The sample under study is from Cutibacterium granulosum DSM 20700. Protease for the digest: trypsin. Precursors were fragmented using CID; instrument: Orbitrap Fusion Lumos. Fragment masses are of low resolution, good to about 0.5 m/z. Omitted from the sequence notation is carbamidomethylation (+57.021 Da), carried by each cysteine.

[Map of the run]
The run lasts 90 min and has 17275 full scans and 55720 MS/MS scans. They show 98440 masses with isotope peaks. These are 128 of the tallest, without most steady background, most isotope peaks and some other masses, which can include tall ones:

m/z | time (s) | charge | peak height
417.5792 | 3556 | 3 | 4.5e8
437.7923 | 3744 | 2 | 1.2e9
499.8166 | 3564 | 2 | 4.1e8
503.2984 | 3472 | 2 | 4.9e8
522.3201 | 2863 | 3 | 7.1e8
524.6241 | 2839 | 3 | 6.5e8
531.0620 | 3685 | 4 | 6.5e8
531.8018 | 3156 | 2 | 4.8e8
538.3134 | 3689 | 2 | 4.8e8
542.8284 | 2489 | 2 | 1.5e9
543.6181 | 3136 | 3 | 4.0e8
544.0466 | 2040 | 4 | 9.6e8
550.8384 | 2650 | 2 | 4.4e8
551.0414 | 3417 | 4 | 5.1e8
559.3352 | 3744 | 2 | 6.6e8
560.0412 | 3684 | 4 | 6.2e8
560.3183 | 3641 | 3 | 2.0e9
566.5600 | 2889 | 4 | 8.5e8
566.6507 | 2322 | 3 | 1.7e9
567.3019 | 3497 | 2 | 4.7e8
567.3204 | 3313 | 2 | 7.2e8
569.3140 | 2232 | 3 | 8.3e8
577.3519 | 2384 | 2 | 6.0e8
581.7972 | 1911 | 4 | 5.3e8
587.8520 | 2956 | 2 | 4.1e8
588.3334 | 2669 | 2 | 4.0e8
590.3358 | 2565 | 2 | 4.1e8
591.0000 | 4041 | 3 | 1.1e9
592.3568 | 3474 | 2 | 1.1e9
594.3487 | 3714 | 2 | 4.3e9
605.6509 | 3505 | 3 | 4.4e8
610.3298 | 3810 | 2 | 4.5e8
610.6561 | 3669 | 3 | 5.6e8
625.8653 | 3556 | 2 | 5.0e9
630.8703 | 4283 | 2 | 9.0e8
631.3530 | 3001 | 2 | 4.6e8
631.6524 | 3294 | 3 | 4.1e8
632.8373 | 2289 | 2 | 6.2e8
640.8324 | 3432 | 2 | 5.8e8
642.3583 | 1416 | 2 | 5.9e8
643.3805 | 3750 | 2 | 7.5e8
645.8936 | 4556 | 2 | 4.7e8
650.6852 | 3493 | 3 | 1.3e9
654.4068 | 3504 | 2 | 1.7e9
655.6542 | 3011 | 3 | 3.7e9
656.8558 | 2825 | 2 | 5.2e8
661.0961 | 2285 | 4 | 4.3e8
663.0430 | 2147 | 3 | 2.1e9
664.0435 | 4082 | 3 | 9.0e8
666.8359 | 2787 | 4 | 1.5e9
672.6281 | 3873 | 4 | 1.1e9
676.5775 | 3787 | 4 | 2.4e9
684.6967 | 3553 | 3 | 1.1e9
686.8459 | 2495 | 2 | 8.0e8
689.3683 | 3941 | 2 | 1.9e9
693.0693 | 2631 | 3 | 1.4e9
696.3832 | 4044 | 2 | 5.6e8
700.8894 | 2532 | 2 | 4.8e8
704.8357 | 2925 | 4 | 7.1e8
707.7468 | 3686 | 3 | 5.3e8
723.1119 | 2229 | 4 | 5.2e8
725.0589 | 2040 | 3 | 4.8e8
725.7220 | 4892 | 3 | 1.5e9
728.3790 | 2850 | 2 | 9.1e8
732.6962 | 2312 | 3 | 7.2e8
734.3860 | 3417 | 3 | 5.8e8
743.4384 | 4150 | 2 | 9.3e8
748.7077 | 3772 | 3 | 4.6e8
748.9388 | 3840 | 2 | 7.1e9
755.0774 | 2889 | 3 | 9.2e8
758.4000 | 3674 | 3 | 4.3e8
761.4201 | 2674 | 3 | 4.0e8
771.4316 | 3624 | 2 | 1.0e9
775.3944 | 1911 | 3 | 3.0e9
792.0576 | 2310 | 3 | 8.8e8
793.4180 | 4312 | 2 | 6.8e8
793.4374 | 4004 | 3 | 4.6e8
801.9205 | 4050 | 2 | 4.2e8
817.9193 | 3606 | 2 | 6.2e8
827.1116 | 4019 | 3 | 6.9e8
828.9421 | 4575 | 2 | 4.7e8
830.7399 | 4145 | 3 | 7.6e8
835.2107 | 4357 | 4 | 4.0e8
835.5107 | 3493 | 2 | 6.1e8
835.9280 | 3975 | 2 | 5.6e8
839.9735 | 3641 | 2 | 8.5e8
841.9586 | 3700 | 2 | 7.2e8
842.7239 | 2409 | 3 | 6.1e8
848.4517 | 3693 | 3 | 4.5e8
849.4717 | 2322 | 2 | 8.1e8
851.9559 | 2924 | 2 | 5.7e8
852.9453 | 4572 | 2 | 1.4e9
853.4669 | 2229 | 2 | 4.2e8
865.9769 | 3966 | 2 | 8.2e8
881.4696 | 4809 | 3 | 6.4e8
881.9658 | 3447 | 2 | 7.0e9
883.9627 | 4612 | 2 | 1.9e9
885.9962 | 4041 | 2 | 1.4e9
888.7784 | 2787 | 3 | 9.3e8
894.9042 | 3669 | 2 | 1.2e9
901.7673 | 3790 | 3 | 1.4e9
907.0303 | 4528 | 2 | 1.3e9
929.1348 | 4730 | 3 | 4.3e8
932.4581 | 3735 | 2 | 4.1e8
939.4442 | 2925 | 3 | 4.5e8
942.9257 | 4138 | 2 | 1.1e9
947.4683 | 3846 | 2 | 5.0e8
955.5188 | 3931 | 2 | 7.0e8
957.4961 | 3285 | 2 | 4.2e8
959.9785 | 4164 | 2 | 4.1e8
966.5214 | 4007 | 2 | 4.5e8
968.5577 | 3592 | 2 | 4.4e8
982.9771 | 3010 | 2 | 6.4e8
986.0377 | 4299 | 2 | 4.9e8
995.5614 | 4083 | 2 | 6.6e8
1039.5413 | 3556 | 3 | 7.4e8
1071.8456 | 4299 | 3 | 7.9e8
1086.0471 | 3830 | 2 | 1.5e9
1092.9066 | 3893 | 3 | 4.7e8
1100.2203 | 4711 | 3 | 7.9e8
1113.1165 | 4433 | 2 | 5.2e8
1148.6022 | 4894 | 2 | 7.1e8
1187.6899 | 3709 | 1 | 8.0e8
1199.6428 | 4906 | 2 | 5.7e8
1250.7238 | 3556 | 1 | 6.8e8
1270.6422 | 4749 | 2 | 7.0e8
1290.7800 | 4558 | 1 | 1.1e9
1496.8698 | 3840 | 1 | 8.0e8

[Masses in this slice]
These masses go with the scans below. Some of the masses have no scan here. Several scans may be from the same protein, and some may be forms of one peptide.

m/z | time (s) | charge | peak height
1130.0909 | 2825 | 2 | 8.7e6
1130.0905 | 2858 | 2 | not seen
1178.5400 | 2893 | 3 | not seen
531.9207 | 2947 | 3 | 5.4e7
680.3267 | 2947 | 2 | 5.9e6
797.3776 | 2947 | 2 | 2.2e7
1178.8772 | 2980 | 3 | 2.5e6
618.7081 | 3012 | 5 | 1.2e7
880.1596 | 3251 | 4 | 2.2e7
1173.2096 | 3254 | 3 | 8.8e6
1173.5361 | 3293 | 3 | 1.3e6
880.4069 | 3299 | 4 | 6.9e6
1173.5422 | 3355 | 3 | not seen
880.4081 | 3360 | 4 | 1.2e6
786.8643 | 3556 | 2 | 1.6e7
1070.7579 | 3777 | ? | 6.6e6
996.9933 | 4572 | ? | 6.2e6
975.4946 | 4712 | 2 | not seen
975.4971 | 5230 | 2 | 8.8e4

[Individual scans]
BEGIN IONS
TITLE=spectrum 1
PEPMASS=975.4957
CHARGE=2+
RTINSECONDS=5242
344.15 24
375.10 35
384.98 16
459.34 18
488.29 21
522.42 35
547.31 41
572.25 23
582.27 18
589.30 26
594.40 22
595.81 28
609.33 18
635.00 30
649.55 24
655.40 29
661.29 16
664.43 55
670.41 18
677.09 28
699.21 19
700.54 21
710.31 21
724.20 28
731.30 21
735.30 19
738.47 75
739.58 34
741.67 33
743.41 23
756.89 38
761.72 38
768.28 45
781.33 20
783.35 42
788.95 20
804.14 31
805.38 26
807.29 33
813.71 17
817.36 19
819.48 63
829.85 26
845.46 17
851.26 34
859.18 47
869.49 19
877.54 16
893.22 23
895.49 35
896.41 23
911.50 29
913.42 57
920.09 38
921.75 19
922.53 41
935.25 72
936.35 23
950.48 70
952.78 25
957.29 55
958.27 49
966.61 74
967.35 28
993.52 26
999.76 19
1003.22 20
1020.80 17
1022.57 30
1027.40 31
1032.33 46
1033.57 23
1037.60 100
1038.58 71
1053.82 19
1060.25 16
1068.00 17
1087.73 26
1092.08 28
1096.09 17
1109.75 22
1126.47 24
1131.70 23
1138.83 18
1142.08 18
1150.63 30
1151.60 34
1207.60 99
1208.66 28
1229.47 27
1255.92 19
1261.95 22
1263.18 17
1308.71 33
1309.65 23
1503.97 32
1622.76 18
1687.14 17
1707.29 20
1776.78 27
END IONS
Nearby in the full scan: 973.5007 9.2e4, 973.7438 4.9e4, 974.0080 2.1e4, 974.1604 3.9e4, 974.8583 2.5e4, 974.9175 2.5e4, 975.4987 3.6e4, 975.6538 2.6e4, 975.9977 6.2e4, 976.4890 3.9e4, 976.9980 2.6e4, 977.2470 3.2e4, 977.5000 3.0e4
Leading candidate: ITIEGQTGIAFTEDVEAR
Probability correct: 99%
Other candidates: none close
Protein: Transketolase (L860_08060, A0A9X5LSZ4)
Peak assignments:
375.10 → y3
572.25 → y5-17
589.30 → y5
743.41 → b7
783.35 → b8-17
819.48 → y7
895.49 → b9-18
896.41 → b9-18 13C
913.42 → b9
1037.60 → y9
1038.58 → y9 13C
1131.70 → b11
1150.63 → y10
1207.60 → y11
1208.66 → y11 13C
1308.71 → y12
1309.65 → y12 13C
1622.76 → y15

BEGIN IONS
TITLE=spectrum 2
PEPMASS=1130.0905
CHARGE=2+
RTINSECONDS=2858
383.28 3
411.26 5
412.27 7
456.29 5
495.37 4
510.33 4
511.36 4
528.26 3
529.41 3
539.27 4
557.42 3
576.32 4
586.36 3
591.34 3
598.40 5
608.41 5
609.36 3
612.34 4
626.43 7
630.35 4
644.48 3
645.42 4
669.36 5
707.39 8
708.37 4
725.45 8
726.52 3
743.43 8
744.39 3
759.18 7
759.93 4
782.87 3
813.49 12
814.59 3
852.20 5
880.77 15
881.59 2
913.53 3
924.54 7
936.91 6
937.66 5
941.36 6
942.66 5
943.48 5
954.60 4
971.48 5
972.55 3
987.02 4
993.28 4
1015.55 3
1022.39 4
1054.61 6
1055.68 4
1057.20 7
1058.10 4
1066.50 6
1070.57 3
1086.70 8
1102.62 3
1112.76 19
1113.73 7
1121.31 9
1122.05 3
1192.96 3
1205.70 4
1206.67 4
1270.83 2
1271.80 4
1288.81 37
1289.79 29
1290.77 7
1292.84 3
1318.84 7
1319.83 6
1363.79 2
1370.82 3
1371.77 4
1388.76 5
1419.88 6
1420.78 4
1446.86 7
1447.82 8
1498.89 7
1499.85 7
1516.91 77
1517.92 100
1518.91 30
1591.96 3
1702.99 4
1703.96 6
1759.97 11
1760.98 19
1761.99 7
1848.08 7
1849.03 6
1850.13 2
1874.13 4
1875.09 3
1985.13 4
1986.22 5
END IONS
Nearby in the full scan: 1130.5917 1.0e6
Leading candidate: VSTVIGWPMPHLQGSASVHGAK
Probability correct: 99%
Other candidates: none close
Protein: Transketolase (L860_08060, A0A9X5LSZ4)
Peak assignments:
412.27 → y4
511.36 → y5
529.41 → a6
557.42 → b6
598.40 → y6
725.45 → b7-18
743.43 → b7
744.39 → b7 13C
813.49 → y9
814.59 → y9 13C
880.77 → y17(2+)
1054.61 → y11
1055.68 → y11 13C
1121.31 → prec-18(2+)
1205.70 → b11
1206.67 → b11 13C
1270.83 → y13-18
1271.80 → y13-17
1288.81 → y13
1289.79 → y13 13C
1318.84 → b12
1319.83 → b12 13C
1419.88 → y14
1420.78 → y14 13C
1446.86 → b13
1498.89 → y15-18
1516.91 → y15
1702.99 → y16
1759.97 → y17
1848.08 → b18
1849.03 → b18 13C
1985.13 → b19
1986.22 → b19 13C

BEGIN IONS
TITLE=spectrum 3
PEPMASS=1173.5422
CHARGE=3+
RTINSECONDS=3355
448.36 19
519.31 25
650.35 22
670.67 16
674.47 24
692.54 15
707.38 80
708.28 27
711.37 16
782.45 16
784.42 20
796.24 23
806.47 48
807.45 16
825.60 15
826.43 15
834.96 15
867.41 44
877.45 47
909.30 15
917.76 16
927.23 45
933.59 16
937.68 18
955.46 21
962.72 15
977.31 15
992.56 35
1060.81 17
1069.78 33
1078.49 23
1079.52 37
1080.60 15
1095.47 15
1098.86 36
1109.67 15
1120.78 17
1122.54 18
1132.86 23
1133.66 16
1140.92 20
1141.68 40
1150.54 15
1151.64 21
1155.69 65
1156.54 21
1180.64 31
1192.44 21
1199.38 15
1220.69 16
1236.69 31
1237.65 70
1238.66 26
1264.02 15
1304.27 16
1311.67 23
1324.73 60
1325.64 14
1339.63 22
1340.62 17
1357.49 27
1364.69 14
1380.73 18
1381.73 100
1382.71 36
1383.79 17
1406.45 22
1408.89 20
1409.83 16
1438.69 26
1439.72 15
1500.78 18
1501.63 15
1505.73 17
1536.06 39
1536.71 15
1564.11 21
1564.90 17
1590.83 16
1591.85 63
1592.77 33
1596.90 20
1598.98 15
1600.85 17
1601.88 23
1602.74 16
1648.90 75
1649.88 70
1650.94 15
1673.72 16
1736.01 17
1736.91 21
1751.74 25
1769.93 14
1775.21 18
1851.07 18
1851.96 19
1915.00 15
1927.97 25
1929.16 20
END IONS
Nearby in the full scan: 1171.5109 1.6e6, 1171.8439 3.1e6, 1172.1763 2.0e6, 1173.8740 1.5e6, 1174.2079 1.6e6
Leading candidate: TPGHPEYGHTDFVETTTGPLGSGTSN[Deamidated]AVGMAMAAR
Probability correct: 98%
Other candidates: none close
Protein: Transketolase (L860_08060, A0A9X5LSZ4)
Peak assignments:
448.36 → y4
519.31 → y5
650.35 → y6
670.67 → b12(2+)
707.38 → y7
708.28 → y7 13C
782.45 → b7
784.42 → b14(2+)
806.47 → y8
807.45 → y8 13C
834.96 → b15(2+)
877.45 → y9
927.23 → b17-18(2+)
955.46 → b18-18(2+)
992.56 → y10
1060.81 → b20-18(2+)
1069.78 → b20(2+)
1079.52 → y11
1080.60 → y11 13C
1141.68 → b22(2+)
1180.64 → y12
1220.69 → b24(2+) or y13-17
1237.65 → y13
1238.66 → y13 13C
1311.67 → a12
1324.73 → y14
1325.64 → y14 13C
1339.63 → b12
1357.49 → b27(2+)
1364.69 → y15-17
1381.73 → y15
1382.71 → y15 13C
1438.69 → b13
1439.72 → b13 13C
1500.78 → b30(2+)
1536.06 → b31(2+)
1564.11 → y31(2+)
1591.85 → y17
1592.77 → y17 13C
1601.88 → b32(2+)
1648.90 → y18
1649.88 → y18 13C
1769.93 → b16
1851.07 → y20
1851.96 → y20 13C
1927.97 → b18
1929.16 → b18 13C

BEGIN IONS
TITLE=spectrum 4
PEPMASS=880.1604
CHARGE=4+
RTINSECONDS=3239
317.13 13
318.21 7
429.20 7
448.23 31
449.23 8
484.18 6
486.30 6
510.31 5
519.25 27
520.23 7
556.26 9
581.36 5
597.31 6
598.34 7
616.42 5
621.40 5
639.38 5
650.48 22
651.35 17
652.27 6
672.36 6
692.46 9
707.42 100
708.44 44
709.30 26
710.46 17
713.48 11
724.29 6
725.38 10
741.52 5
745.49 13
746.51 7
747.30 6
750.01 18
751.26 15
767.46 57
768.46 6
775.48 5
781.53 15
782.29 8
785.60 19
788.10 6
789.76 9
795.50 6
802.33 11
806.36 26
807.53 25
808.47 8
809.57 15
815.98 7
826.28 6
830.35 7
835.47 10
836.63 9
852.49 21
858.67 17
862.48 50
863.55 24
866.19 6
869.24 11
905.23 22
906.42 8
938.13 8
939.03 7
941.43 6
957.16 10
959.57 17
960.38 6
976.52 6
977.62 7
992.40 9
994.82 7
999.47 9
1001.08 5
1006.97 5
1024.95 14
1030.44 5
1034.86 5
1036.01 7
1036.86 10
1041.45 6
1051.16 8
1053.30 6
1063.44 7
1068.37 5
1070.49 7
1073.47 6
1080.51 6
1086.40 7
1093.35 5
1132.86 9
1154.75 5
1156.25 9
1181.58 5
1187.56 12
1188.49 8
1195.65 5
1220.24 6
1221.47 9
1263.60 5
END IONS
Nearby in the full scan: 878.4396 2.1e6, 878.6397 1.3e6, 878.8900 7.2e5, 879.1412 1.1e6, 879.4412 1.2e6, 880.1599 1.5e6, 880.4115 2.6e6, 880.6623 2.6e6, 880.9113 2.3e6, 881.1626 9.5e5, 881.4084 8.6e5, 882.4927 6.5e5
Relative to scan 3, this peptide measures about 0.99 Da lighter. Shared peaks include scan 3's y4, y5, y7 and y8.
Leading candidate: TPGHPEYGHTDFVETTTGPLGSGTSNAVGMAMAAR
Probability correct: 90%
Other candidates: none close
Protein: Transketolase (L860_08060, A0A9X5LSZ4)
Peak assignments:
317.13 → y3
448.23 → y4
449.23 → y4 13C
519.25 → y5
520.23 → y5 13C
707.42 → y7
708.44 → y7 13C
806.36 → y8
976.52 → b9
1221.47 → y25(2+)

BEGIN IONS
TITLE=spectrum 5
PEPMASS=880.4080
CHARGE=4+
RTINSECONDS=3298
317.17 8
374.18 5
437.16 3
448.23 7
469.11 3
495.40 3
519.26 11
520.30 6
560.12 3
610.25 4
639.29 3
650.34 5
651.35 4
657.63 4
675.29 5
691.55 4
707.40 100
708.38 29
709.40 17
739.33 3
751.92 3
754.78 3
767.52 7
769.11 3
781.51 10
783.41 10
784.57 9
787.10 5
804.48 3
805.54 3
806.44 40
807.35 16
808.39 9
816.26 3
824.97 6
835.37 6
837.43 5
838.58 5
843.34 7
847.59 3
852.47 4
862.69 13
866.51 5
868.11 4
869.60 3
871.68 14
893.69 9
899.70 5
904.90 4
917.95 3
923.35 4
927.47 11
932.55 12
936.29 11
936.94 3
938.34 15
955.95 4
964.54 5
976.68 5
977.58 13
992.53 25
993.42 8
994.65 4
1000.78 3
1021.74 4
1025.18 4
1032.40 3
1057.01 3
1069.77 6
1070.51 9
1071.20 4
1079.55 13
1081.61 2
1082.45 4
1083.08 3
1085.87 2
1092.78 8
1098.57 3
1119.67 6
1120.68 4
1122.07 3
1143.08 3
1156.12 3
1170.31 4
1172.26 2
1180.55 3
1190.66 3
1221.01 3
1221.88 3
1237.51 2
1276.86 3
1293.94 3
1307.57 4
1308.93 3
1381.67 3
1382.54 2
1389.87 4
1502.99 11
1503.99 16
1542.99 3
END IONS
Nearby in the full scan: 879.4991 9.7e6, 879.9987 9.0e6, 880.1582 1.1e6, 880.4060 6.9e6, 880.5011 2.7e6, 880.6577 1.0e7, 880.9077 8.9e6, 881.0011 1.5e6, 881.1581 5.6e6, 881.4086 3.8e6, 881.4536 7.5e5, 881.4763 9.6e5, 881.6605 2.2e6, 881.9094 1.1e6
The same neutral mass as scan 3, at another charge. Shared peaks include scan 3's y6, y7, y8, y10, y11, y12, y13 and y15.
Leading candidate: TPGHPEYGHTDFVETTTGPLGSGTSN[Deamidated]AVGMAMAAR
Probability correct: 85%
Other candidates: anything else [15%]
Protein: Transketolase (L860_08060, A0A9X5LSZ4)
Peak assignments:
317.17 → y3
448.23 → y4
519.26 → y5
650.34 → y6
707.40 → y7
708.38 → y7 13C
806.44 → y8
807.35 → y8 13C
824.97 → y18(2+)
936.29 → b17(2+)
938.34 → b28(3+)
964.54 → b18(2+)
992.53 → y10
993.42 → y10 13C
1079.55 → y11
1180.55 → y12
1237.51 → y13
1307.57 → y14-17
1381.67 → y15
1382.54 → y15 13C

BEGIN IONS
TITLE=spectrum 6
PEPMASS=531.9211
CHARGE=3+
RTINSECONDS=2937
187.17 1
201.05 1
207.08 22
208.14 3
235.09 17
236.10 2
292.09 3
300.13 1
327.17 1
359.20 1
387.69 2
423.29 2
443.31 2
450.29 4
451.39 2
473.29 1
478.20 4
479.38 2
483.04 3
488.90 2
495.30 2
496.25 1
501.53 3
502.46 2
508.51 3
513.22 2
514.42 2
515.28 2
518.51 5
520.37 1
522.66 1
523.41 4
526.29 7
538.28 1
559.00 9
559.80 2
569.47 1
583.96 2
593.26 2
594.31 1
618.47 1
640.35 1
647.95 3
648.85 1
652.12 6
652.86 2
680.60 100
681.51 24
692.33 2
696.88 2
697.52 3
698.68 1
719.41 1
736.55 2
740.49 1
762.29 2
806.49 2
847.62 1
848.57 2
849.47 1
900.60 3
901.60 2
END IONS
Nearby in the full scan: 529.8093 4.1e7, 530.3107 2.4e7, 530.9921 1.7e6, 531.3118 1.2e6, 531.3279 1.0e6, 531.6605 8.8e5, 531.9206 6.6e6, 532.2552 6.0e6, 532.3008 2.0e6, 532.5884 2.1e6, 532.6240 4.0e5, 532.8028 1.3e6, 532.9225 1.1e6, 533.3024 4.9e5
Leading candidate: AYGWDVQHVDFTR
Probability correct: 99%
Other candidates: none close
Protein: Transketolase (L860_08060, A0A9X5LSZ4)
Peak assignments:
207.08 → a2
235.09 → b2
292.09 → b3
478.20 → b4
501.53 → y8(2+)
559.00 → y9(2+)
652.12 → y10(2+)
680.60 → y11(2+)

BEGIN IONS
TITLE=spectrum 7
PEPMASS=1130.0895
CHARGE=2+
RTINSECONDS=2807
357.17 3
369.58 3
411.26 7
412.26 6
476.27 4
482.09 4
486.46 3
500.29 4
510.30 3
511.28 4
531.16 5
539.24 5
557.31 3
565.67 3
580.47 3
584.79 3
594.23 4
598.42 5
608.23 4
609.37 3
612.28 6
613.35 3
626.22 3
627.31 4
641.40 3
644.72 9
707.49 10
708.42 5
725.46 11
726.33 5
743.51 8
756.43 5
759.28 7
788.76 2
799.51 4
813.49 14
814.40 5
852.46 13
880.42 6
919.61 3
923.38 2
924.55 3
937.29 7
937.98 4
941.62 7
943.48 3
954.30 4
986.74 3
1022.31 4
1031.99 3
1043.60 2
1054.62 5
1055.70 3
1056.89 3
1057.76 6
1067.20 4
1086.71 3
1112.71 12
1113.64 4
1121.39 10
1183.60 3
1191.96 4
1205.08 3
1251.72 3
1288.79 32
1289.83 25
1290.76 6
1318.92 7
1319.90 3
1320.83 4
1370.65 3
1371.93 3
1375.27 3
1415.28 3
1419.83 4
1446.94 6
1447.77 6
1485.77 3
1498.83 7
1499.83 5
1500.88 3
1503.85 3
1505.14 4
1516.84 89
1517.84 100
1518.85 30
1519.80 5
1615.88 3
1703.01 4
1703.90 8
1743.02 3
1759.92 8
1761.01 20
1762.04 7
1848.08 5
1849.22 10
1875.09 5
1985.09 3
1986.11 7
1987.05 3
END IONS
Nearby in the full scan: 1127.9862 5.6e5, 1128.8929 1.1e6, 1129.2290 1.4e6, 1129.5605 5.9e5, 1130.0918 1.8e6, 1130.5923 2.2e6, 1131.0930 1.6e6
Same precursor as scan 2. The peaks in common include scan 2's y6, y9, y11, y13, y14, y15, y16 and y17.
Leading candidate: VSTVIGWPMPHLQGSASVHGAK
Probability correct: 99%
Other candidates: none close
Protein: Transketolase (L860_08060, A0A9X5LSZ4)
Peak assignments:
511.28 → y5
580.47 → y6-18
598.42 → y6
644.72 → y13(2+)
725.46 → b7-18
726.33 → b7-18 13C
743.51 → b7
756.43 → y8
813.49 → y9
814.40 → y9 13C
941.62 → y10
986.74 → y19(2+)
1054.62 → y11
1055.70 → y11 13C
1121.39 → prec-18(2+)
1288.79 → y13
1289.83 → y13 13C
1318.92 → b12
1319.90 → b12 13C
1419.83 → y14
1446.94 → b13
1447.77 → b13 13C
1485.77 → b14-18
1498.83 → y15-18
1503.85 → b14
1516.84 → y15
1517.84 → y15 13C
1703.01 → y16
1743.02 → y17-17
1759.92 → y17
1848.08 → b18
1985.09 → b19

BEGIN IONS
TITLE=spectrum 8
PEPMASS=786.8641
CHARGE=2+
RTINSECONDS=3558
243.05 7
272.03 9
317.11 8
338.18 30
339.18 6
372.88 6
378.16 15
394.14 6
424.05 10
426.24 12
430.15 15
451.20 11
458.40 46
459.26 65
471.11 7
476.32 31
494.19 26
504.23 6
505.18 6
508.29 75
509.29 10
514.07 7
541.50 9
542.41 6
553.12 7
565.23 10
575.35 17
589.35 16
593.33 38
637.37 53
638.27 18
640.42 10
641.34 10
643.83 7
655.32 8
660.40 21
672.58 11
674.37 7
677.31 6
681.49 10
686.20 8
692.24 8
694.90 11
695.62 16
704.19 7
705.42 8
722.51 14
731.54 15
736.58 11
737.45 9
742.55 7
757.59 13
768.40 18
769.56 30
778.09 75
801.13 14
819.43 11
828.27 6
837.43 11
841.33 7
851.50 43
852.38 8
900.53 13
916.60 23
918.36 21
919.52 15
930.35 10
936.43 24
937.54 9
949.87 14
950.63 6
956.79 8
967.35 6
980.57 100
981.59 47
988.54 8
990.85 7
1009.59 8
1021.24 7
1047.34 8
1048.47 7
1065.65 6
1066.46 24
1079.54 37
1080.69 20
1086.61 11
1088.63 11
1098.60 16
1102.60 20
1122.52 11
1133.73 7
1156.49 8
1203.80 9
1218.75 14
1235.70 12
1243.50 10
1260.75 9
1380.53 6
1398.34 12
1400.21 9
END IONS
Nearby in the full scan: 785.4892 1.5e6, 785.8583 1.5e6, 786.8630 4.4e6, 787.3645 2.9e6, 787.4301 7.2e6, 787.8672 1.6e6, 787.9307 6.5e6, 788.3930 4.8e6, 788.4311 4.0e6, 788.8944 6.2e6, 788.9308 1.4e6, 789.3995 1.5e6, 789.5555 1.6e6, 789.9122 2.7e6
Leading candidate: GGTDYVEDVEGLYR
Probability correct: 99%
Other candidates: none close
Protein: Transketolase (L860_08060, A0A9X5LSZ4)
Peak assignments:
338.18 → y2
426.24 → y7(2+)
451.20 → y3
476.32 → b5-18
494.19 → b5
508.29 → y4
509.29 → y4 13C
565.23 → a6
575.35 → b6-18
593.33 → b6
637.37 → y5
638.27 → y5 13C
704.19 → b7-18
736.58 → y6
778.09 → prec-18(2+)
819.43 → b8-18
837.43 → b8
851.50 → y7
852.38 → y7 13C
918.36 → b9-18
919.52 → b9-18 13C
936.43 → b9
937.54 → b9 13C
980.57 → y8
981.59 → y8 13C
1047.34 → b10-18
1079.54 → y9
1080.69 → y9 13C
1122.52 → b11
1235.70 → b12
1380.53 → b13-18

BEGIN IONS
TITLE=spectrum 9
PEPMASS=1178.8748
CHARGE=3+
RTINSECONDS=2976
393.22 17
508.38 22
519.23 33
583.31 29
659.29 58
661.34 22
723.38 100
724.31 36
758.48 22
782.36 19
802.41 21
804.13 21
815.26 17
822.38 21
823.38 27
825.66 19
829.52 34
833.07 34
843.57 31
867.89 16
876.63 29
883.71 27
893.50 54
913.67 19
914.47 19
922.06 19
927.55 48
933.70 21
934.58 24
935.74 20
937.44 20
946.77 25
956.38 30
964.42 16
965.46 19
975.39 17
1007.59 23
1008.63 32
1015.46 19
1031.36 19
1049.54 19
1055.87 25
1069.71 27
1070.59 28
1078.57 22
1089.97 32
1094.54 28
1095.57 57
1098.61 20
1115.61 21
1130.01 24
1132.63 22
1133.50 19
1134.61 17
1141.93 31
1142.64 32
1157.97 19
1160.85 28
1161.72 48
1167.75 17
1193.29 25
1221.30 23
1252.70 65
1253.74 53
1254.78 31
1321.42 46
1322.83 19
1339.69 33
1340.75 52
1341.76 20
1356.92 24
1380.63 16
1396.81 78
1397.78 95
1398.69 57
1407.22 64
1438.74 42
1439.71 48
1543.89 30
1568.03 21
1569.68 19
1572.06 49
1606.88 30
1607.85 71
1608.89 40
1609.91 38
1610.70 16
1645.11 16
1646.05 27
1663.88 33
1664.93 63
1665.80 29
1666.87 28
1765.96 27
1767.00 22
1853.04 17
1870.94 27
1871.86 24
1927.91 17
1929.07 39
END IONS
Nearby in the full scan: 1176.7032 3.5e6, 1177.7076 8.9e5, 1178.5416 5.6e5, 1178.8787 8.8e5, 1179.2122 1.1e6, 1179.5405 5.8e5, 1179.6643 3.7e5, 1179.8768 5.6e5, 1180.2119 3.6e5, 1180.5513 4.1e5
Relative to scan 3, the neutral mass is about 16.00 Da heavier. The peaks in common include scan 3's b7, b12, b13, b18, b20(2+), b22(2+) and y5. Shifted by that mass: scan 3's y7 to 723.38, y9 to 893.50, y10 to 1008.63, y11 to 1095.57, y14 to 1340.75.
Leading candidate: TPGHPEYGHTDFVETTTGPLGSGTSN[Deamidated]AVGM[Oxidation]AMAAR
Probability correct: 75%
Other candidates: TPGHPEYGHTDFVETTTGPLGSGTSN[Deamidated]AVGMAM[Oxidation]AAR [15%]
The peaks do not settle the modification site.
Protein: Transketolase (L860_08060, A0A9X5LSZ4)
Peak assignments (first sequence):
393.22 → b4
519.23 → y5
723.38 → y7
724.31 → y7 13C
782.36 → b7
822.38 → y8 or b8-17
833.07 → y18(2+)
883.71 → y19(2+)
893.50 → y9
964.42 → b18(2+)
1008.63 → y10
1069.71 → b20(2+)
1078.57 → y11-17
1095.57 → y11
1132.63 → b22-18(2+)
1141.93 → b22(2+)
1339.69 → b12
1340.75 → y14
1341.76 → y14 13C
1397.78 → y15
1398.69 → y15 13C
1438.74 → b13
1572.06 → y31(2+)
1607.85 → y17
1608.89 → y17 13C
1664.93 → y18
1665.80 → y18 13C
1765.96 → y19
1767.00 → y19 13C
1870.94 → b17
1871.86 → b17 13C
1927.91 → b18

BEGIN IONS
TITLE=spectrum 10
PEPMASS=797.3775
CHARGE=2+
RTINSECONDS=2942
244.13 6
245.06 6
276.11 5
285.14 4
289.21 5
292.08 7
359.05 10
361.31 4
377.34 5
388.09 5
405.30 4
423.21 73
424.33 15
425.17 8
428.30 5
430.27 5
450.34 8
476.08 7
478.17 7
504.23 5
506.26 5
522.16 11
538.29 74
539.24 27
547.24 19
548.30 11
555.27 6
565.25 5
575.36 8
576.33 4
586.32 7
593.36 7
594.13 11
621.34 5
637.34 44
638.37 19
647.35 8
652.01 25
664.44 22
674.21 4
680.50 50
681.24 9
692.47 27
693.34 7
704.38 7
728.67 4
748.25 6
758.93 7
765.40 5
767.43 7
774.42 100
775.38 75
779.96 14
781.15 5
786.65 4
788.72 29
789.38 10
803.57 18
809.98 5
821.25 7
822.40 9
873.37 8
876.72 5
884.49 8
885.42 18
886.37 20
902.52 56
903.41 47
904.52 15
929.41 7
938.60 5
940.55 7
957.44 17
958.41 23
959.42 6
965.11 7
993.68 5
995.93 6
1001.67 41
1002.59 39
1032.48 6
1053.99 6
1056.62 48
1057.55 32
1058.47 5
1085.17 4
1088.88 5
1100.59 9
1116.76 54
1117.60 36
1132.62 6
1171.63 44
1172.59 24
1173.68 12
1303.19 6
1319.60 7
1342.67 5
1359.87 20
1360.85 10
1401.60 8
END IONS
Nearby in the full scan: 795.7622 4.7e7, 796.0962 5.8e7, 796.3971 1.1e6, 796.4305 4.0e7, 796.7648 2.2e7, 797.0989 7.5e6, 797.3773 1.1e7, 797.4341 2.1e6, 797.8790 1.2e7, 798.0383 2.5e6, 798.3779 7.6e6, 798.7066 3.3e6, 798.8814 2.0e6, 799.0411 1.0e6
Same neutral mass as scan 6, at another charge and at about the same time. The peaks in common include that scan's b4, y10(2+) and y11(2+).
Leading candidate: AYGWDVQHVDFTR
Probability correct: 99%
Other candidates: none close
Protein: Transketolase (L860_08060, A0A9X5LSZ4)
Peak assignments:
276.11 → y2
405.30 → y3-18
423.21 → y3
424.33 → y3 13C
450.34 → a4
478.17 → b4
538.29 → y4
539.24 → y4 13C
565.25 → a5
575.36 → b5-18
593.36 → b5
637.34 → y5
638.37 → y5 13C
652.01 → y10(2+)
664.44 → a6
680.50 → y11(2+)
692.47 → b6
693.34 → b6 13C
774.42 → y6
788.72 → prec-18(2+)
803.57 → b7-17
884.49 → y7-18
902.52 → y7
940.55 → b8-17
957.44 → b8
1001.67 → y8
1056.62 → b9
1057.55 → b9 13C
1116.76 → y9
1117.60 → y9 13C
1171.63 → b10
1172.59 → b10 13C
1342.67 → y11-17
1359.87 → y11
1360.85 → y11 13C
1401.60 → b12-18

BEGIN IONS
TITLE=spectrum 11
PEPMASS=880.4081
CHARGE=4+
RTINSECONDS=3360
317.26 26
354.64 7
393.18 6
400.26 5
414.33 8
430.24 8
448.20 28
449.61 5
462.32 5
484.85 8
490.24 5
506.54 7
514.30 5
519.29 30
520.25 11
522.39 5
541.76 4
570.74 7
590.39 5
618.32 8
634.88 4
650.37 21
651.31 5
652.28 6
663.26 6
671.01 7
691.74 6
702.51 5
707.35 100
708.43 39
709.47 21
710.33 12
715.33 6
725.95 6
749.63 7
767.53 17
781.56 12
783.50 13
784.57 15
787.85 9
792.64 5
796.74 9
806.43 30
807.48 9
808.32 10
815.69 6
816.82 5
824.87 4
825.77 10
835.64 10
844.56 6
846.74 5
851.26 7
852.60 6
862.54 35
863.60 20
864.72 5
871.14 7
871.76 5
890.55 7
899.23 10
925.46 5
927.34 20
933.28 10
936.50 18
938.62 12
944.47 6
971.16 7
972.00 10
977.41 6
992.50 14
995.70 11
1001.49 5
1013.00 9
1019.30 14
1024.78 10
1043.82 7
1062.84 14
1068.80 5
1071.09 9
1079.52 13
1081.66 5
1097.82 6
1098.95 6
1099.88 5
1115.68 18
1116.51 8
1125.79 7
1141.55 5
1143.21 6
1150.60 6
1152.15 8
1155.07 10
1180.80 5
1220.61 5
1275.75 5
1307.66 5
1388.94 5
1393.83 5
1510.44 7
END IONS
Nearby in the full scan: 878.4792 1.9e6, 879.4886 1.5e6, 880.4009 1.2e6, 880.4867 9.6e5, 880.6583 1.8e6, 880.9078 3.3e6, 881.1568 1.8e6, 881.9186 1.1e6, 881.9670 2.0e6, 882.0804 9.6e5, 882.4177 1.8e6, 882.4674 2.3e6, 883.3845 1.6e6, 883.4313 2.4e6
The same precursor as scan 5. Recurring here: that scan's y4, y5, y6, y7, y8, y10, y11 and y18(2+).
Leading candidate: TPGHPEYGHTDFVETTTGPLGSGTSN[Deamidated]AVGMAMAAR
Probability correct: 95%
Other candidates: none close
Protein: Transketolase (L860_08060, A0A9X5LSZ4)
Peak assignments:
317.26 → y3
393.18 → b4
430.24 → y4-18
448.20 → y4
490.24 → b5
519.29 → y5
520.25 → y5 13C
650.37 → y6
651.31 → y6 13C
707.35 → y7
708.43 → y7 13C
784.57 → b14(2+)
787.85 → y17-17(2+) or y17-18(2+)
796.74 → y17(2+)
806.43 → y8
807.48 → y8 13C
824.87 → y18(2+)
992.50 → y10
1013.00 → b19(2+)
1024.78 → b31(3+)
1079.52 → y11
1115.68 → b34(3+)
1141.55 → b22(2+)
1155.07 → y24-18(2+)

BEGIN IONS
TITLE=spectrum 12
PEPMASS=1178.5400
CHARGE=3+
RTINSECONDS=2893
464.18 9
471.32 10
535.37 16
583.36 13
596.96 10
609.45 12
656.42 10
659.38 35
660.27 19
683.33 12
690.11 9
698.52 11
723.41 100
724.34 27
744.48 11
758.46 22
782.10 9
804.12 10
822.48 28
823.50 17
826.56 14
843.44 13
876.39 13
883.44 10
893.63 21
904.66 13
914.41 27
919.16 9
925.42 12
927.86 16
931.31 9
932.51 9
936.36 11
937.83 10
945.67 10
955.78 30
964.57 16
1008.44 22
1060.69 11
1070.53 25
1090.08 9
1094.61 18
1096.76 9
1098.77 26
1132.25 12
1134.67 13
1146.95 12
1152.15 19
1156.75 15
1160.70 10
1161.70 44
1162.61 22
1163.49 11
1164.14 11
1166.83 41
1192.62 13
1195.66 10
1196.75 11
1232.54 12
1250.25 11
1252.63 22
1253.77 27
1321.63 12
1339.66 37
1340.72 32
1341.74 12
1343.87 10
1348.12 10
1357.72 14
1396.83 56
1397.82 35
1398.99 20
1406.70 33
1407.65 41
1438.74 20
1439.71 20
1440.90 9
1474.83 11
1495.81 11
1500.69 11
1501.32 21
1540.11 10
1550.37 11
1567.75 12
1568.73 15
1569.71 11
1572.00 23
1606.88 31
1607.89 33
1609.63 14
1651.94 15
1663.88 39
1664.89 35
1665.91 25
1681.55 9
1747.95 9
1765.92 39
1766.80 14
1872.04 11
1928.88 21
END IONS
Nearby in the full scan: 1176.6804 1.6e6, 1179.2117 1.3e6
Relative to scan 4, this peptide measures about 15.99 Da heavier. Shifted by that mass: scan 4's y4 to 464.18, y5 to 535.37, y7 to 723.41, y8 to 822.48.
Leading candidate: TPGHPEYGHTDFVETTTGPLGSGTSNAVGMAM[Oxidation]AAR
Probability correct: 85%
Other candidates: TPGHPEYGHTDFVETTTGPLGSGTSNAVGM[Oxidation]AMAAR [10%]
The peaks do not settle the modification site.
Protein: Transketolase (L860_08060, A0A9X5LSZ4)
Peak assignments (first sequence):
464.18 → y4
535.37 → y5
596.96 → b11(2+)
723.41 → y7
724.34 → y7 13C
804.12 → y17(2+)
822.48 → y8
823.50 → y8 13C
964.57 → b18(2+)
1060.69 → b20-18(2+)
1094.61 → y11
1192.62 → b11
1195.66 → y12
1252.63 → y13
1339.66 → y14 or b12
1396.83 → y15
1397.82 → y15 13C
1438.74 → b13
1439.71 → b13 13C
1567.75 → b14
1606.88 → y17
1607.89 → y17 13C
1609.63 → b32(2+)
1663.88 → y18
1664.89 → y18 13C

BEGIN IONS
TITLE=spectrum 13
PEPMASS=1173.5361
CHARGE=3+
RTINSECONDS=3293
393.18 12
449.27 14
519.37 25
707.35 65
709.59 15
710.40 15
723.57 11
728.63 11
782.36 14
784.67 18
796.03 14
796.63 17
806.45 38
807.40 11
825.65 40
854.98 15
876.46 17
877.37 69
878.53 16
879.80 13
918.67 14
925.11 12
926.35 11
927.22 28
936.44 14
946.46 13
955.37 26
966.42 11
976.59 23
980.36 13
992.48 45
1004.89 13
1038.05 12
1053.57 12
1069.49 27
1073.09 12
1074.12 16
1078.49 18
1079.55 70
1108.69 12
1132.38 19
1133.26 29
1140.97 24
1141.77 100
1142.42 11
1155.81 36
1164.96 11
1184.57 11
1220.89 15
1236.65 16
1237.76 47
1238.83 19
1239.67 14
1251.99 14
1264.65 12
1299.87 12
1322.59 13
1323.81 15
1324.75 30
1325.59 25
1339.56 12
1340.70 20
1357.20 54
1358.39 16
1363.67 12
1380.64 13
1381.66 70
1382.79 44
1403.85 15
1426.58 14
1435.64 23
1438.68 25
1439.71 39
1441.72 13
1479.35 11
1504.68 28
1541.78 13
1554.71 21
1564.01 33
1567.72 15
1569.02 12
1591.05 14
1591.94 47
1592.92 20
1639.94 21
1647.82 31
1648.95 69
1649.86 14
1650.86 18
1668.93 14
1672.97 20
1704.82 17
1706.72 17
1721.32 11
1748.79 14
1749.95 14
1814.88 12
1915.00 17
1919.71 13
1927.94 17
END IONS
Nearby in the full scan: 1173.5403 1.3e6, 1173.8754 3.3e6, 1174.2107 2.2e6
Same neutral mass as scan 5, at another charge and at about the same time. The peaks in common include that scan's y5, y7, y8, y10, y11, y13 and y15.
Leading candidate: TPGHPEYGHTDFVETTTGPLGSGTSN[Deamidated]AVGMAMAAR
Probability correct: 90%
Other candidates: none close
Protein: Transketolase (L860_08060, A0A9X5LSZ4)
Peak assignments:
393.18 → b4
519.37 → y5
707.35 → y7
782.36 → b7
784.67 → b14(2+)
796.63 → y17(2+)
806.45 → y8
807.40 → y8 13C
877.37 → y9
878.53 → y9 13C
976.59 → y21(2+) or b9
992.48 → y10
1069.49 → b20(2+)
1079.55 → y11
1141.77 → b22(2+)
1220.89 → b24(2+)
1237.76 → y13
1238.83 → y13 13C
1324.75 → y14
1325.59 → y14 13C
1339.56 → b12
1340.70 → y27(2+)
1357.20 → b27(2+)
1363.67 → y15-18
1381.66 → y15
1382.79 → y15 13C
1438.68 → b13
1564.01 → y31(2+)
1567.72 → b14
1591.94 → y17
1592.92 → y17 13C
1648.95 → y18
1649.86 → y18 13C
1668.93 → b15
1672.97 → b34(2+)
1927.94 → b18

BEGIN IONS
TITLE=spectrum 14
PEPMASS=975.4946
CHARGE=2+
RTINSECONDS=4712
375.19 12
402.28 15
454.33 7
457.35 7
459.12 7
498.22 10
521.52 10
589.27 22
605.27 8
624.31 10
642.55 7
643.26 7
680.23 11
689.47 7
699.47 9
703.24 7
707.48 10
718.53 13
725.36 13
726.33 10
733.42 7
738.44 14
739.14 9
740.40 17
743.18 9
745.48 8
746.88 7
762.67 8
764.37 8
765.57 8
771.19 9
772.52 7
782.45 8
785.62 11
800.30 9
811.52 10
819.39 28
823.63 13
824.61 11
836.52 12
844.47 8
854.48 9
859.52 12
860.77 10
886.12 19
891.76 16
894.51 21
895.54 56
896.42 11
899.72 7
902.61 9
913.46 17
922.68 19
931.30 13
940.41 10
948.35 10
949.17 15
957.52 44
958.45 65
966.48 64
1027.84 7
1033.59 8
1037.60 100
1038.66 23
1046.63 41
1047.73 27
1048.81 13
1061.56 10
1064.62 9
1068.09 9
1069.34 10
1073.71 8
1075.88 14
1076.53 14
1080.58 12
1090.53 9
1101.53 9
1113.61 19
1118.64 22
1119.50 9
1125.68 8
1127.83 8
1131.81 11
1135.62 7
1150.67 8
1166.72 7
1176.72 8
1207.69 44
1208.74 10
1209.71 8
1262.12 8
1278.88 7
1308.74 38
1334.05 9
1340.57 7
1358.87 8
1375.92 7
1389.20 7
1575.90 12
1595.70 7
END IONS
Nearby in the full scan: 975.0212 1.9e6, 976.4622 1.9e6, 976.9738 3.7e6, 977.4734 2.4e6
Same precursor as scan 1, but 9 min earlier. The peaks in common include scan 1's b11, y3, y5, y7, y9, y10, y11 and y12.
Leading candidate: ITIEGQTGIAFTEDVEAR
Probability correct: 99%
Other candidates: none close
Protein: Transketolase (L860_08060, A0A9X5LSZ4)
Peak assignments:
375.19 → y3
589.27 → y5
624.31 → b6-18
642.55 → b6
718.53 → y6
725.36 → b7-18
772.52 → a8
782.45 → b8-18
800.30 → b8
819.39 → y7
895.54 → b9-18
896.42 → b9-18 13C
913.46 → b9
1037.60 → y9
1038.66 → y9 13C
1113.61 → b11-18
1131.81 → b11
1150.67 → y10
1207.69 → y11
1208.74 → y11 13C
1308.74 → y12
1575.90 → b15

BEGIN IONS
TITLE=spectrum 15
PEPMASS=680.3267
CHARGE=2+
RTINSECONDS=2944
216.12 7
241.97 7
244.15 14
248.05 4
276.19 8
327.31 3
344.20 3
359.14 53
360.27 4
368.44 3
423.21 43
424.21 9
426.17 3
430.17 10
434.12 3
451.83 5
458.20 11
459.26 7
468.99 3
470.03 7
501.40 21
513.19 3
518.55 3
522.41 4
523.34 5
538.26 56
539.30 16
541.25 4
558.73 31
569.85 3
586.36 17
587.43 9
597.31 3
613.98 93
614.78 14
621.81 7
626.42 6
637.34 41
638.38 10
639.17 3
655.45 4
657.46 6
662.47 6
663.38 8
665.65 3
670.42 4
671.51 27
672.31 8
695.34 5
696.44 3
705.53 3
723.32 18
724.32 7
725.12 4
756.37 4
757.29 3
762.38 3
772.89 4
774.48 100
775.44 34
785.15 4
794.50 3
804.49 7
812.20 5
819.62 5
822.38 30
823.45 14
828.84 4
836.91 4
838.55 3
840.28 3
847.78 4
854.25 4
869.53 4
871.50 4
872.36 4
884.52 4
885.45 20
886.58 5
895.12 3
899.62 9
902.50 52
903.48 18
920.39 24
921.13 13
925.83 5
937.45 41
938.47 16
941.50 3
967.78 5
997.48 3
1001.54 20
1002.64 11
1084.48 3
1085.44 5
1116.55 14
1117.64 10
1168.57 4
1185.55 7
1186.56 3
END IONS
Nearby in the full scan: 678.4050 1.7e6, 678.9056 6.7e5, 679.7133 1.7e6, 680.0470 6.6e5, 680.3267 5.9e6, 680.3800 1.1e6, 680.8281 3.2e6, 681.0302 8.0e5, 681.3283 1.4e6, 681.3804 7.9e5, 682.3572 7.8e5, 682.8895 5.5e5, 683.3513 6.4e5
Against scan 10, this peptide measures about 234.10 Da lighter. The two peak together, so the shorter may have broken off the longer in the ion source. The peaks in common include that scan's y2, y3, y4, y5, y6, y7, y8 and y9. Moved by the same mass: scan 10's b4 to 244.15 (b2 here), b5 to 359.14 (b3 here), b6 to 458.20 (b4 here), b8 to 723.32 (b6 here), b9 to 822.38 (b7 here).
Leading candidate: GWDVQHVDFTR
Probability correct: 99%
Other candidates: none close
Protein: Transketolase (L860_08060, A0A9X5LSZ4)
Peak assignments:
216.12 → a2
244.15 → b2
276.19 → y2
359.14 → b3
360.27 → b3 13C
423.21 → y3
424.21 → y3 13C
430.17 → a4
458.20 → b4
501.40 → y8(2+)
538.26 → y4
539.30 → y4 13C
558.73 → y9(2+)
586.36 → b5
587.43 → b5 13C
637.34 → y5
638.38 → y5 13C
671.51 → prec-18(2+)
695.34 → a6
723.32 → b6
724.32 → b6 13C
756.37 → y6-18
774.48 → y6
775.44 → y6 13C
822.38 → b7
823.45 → b7 13C
884.52 → y7-18
885.45 → y7-17
886.58 → y7-17 13C
902.50 → y7
903.48 → y7 13C
920.39 → b8-17
937.45 → b8
938.47 → b8 13C
1001.54 → y8
1002.64 → y8 13C
1084.48 → b9
1116.55 → y9
1117.64 → y9 13C
1168.57 → b10-17
1185.55 → b10
1186.56 → b10 13C

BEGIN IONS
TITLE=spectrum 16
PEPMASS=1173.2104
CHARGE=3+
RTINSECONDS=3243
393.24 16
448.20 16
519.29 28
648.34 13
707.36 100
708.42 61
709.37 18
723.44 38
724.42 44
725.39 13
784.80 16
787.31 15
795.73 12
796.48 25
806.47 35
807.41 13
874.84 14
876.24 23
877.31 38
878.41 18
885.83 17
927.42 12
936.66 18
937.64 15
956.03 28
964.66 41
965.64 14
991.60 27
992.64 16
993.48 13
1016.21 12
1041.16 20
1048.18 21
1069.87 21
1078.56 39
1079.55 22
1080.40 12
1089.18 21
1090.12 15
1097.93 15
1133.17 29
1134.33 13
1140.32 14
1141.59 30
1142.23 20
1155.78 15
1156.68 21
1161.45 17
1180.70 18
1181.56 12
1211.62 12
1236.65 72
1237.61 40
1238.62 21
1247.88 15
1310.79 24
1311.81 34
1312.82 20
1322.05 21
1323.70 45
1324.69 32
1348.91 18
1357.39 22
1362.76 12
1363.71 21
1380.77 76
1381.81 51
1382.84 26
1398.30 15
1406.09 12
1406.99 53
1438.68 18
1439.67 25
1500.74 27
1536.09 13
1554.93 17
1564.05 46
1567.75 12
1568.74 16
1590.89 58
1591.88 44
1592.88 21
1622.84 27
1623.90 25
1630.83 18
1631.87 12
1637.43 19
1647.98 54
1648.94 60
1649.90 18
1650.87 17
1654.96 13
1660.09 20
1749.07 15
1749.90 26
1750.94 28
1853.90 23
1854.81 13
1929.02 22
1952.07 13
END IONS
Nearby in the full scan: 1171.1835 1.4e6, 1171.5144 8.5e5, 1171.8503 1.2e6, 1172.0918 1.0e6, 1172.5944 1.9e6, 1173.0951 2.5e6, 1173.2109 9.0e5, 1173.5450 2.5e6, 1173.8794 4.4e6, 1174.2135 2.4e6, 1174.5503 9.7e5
Same neutral mass as scan 4, in a different charge state and at about the same time. Recurring here: scan 4's y4, y5, y7 and y8.
Leading candidate: TPGHPEYGHTDFVETTTGPLGSGTSNAVGMAMAAR
Probability correct: 99%
Other candidates: none close
Protein: Transketolase (L860_08060, A0A9X5LSZ4)
Peak assignments:
393.24 → b4
448.20 → y4
519.29 → y5
707.36 → y7
806.47 → y8
807.41 → y8 13C
877.31 → y9
878.41 → y9 13C
964.66 → b18(2+)
991.60 → y10
992.64 → y10 13C
1069.87 → b20(2+)
1078.56 → y11
1079.55 → y11 13C
1089.18 → b21-18(2+)
1097.93 → b21(2+)
1141.59 → b22(2+)
1211.62 → b24-18(2+)
1236.65 → y13
1237.61 → y13 13C
1323.70 → y14
1324.69 → y14 13C
1363.71 → y15-17
1380.77 → y15
1381.81 → y15 13C
1406.09 → b28(2+)
1438.68 → b13
1536.09 → b31(2+)
1567.75 → b14
1590.89 → y17
1591.88 → y17 13C
1630.83 → y18-17
1647.98 → y18
1648.94 → y18 13C

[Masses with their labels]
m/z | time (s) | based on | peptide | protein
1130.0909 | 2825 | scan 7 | VSTVIGWPMPHLQGSASVHGAK | Transketolase (A0A9X5LSZ4)
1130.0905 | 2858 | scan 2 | VSTVIGWPMPHLQGSASVHGAK | Transketolase (A0A9X5LSZ4)
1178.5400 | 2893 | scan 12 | TPGHPEYGHTDFVETTTGPLGSGTSNAVGMAM[Oxidation]AAR (site uncertain) | Transketolase (A0A9X5LSZ4)
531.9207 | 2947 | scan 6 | AYGWDVQHVDFTR | Transketolase (A0A9X5LSZ4)
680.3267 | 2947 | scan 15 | GWDVQHVDFTR | Transketolase (A0A9X5LSZ4)
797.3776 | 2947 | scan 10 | AYGWDVQHVDFTR | Transketolase (A0A9X5LSZ4)
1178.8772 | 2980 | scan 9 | TPGHPEYGHTDFVETTTGPLGSGTSN[Deamidated]AVGM[Oxidation]AMAAR (site uncertain) | Transketolase (A0A9X5LSZ4)
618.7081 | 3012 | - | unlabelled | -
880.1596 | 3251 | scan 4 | TPGHPEYGHTDFVETTTGPLGSGTSNAVGMAMAAR | Transketolase (A0A9X5LSZ4)
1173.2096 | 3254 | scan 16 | TPGHPEYGHTDFVETTTGPLGSGTSNAVGMAMAAR | Transketolase (A0A9X5LSZ4)
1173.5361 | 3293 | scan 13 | TPGHPEYGHTDFVETTTGPLGSGTSN[Deamidated]AVGMAMAAR | Transketolase (A0A9X5LSZ4)
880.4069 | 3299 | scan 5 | TPGHPEYGHTDFVETTTGPLGSGTSN[Deamidated]AVGMAMAAR | Transketolase (A0A9X5LSZ4)
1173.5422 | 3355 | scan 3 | TPGHPEYGHTDFVETTTGPLGSGTSN[Deamidated]AVGMAMAAR | Transketolase (A0A9X5LSZ4)
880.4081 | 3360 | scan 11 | TPGHPEYGHTDFVETTTGPLGSGTSN[Deamidated]AVGMAMAAR | Transketolase (A0A9X5LSZ4)
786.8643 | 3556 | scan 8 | GGTDYVEDVEGLYR | Transketolase (A0A9X5LSZ4)
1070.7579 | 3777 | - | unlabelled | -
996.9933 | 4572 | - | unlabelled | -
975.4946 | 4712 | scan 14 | ITIEGQTGIAFTEDVEAR | Transketolase (A0A9X5LSZ4)
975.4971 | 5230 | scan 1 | ITIEGQTGIAFTEDVEAR | Transketolase (A0A9X5LSZ4)

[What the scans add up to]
- Scans 1, 2, 3, 4, 5, 6, 7, 8, 9, 10, 11, 12, 13, 14, 15 and 16: 6 peptides of Transketolase (L860_08060, A0A9X5LSZ4). These scans cover residues 104-138, 197-214, 217-243 and 260-281 of its 686 residues.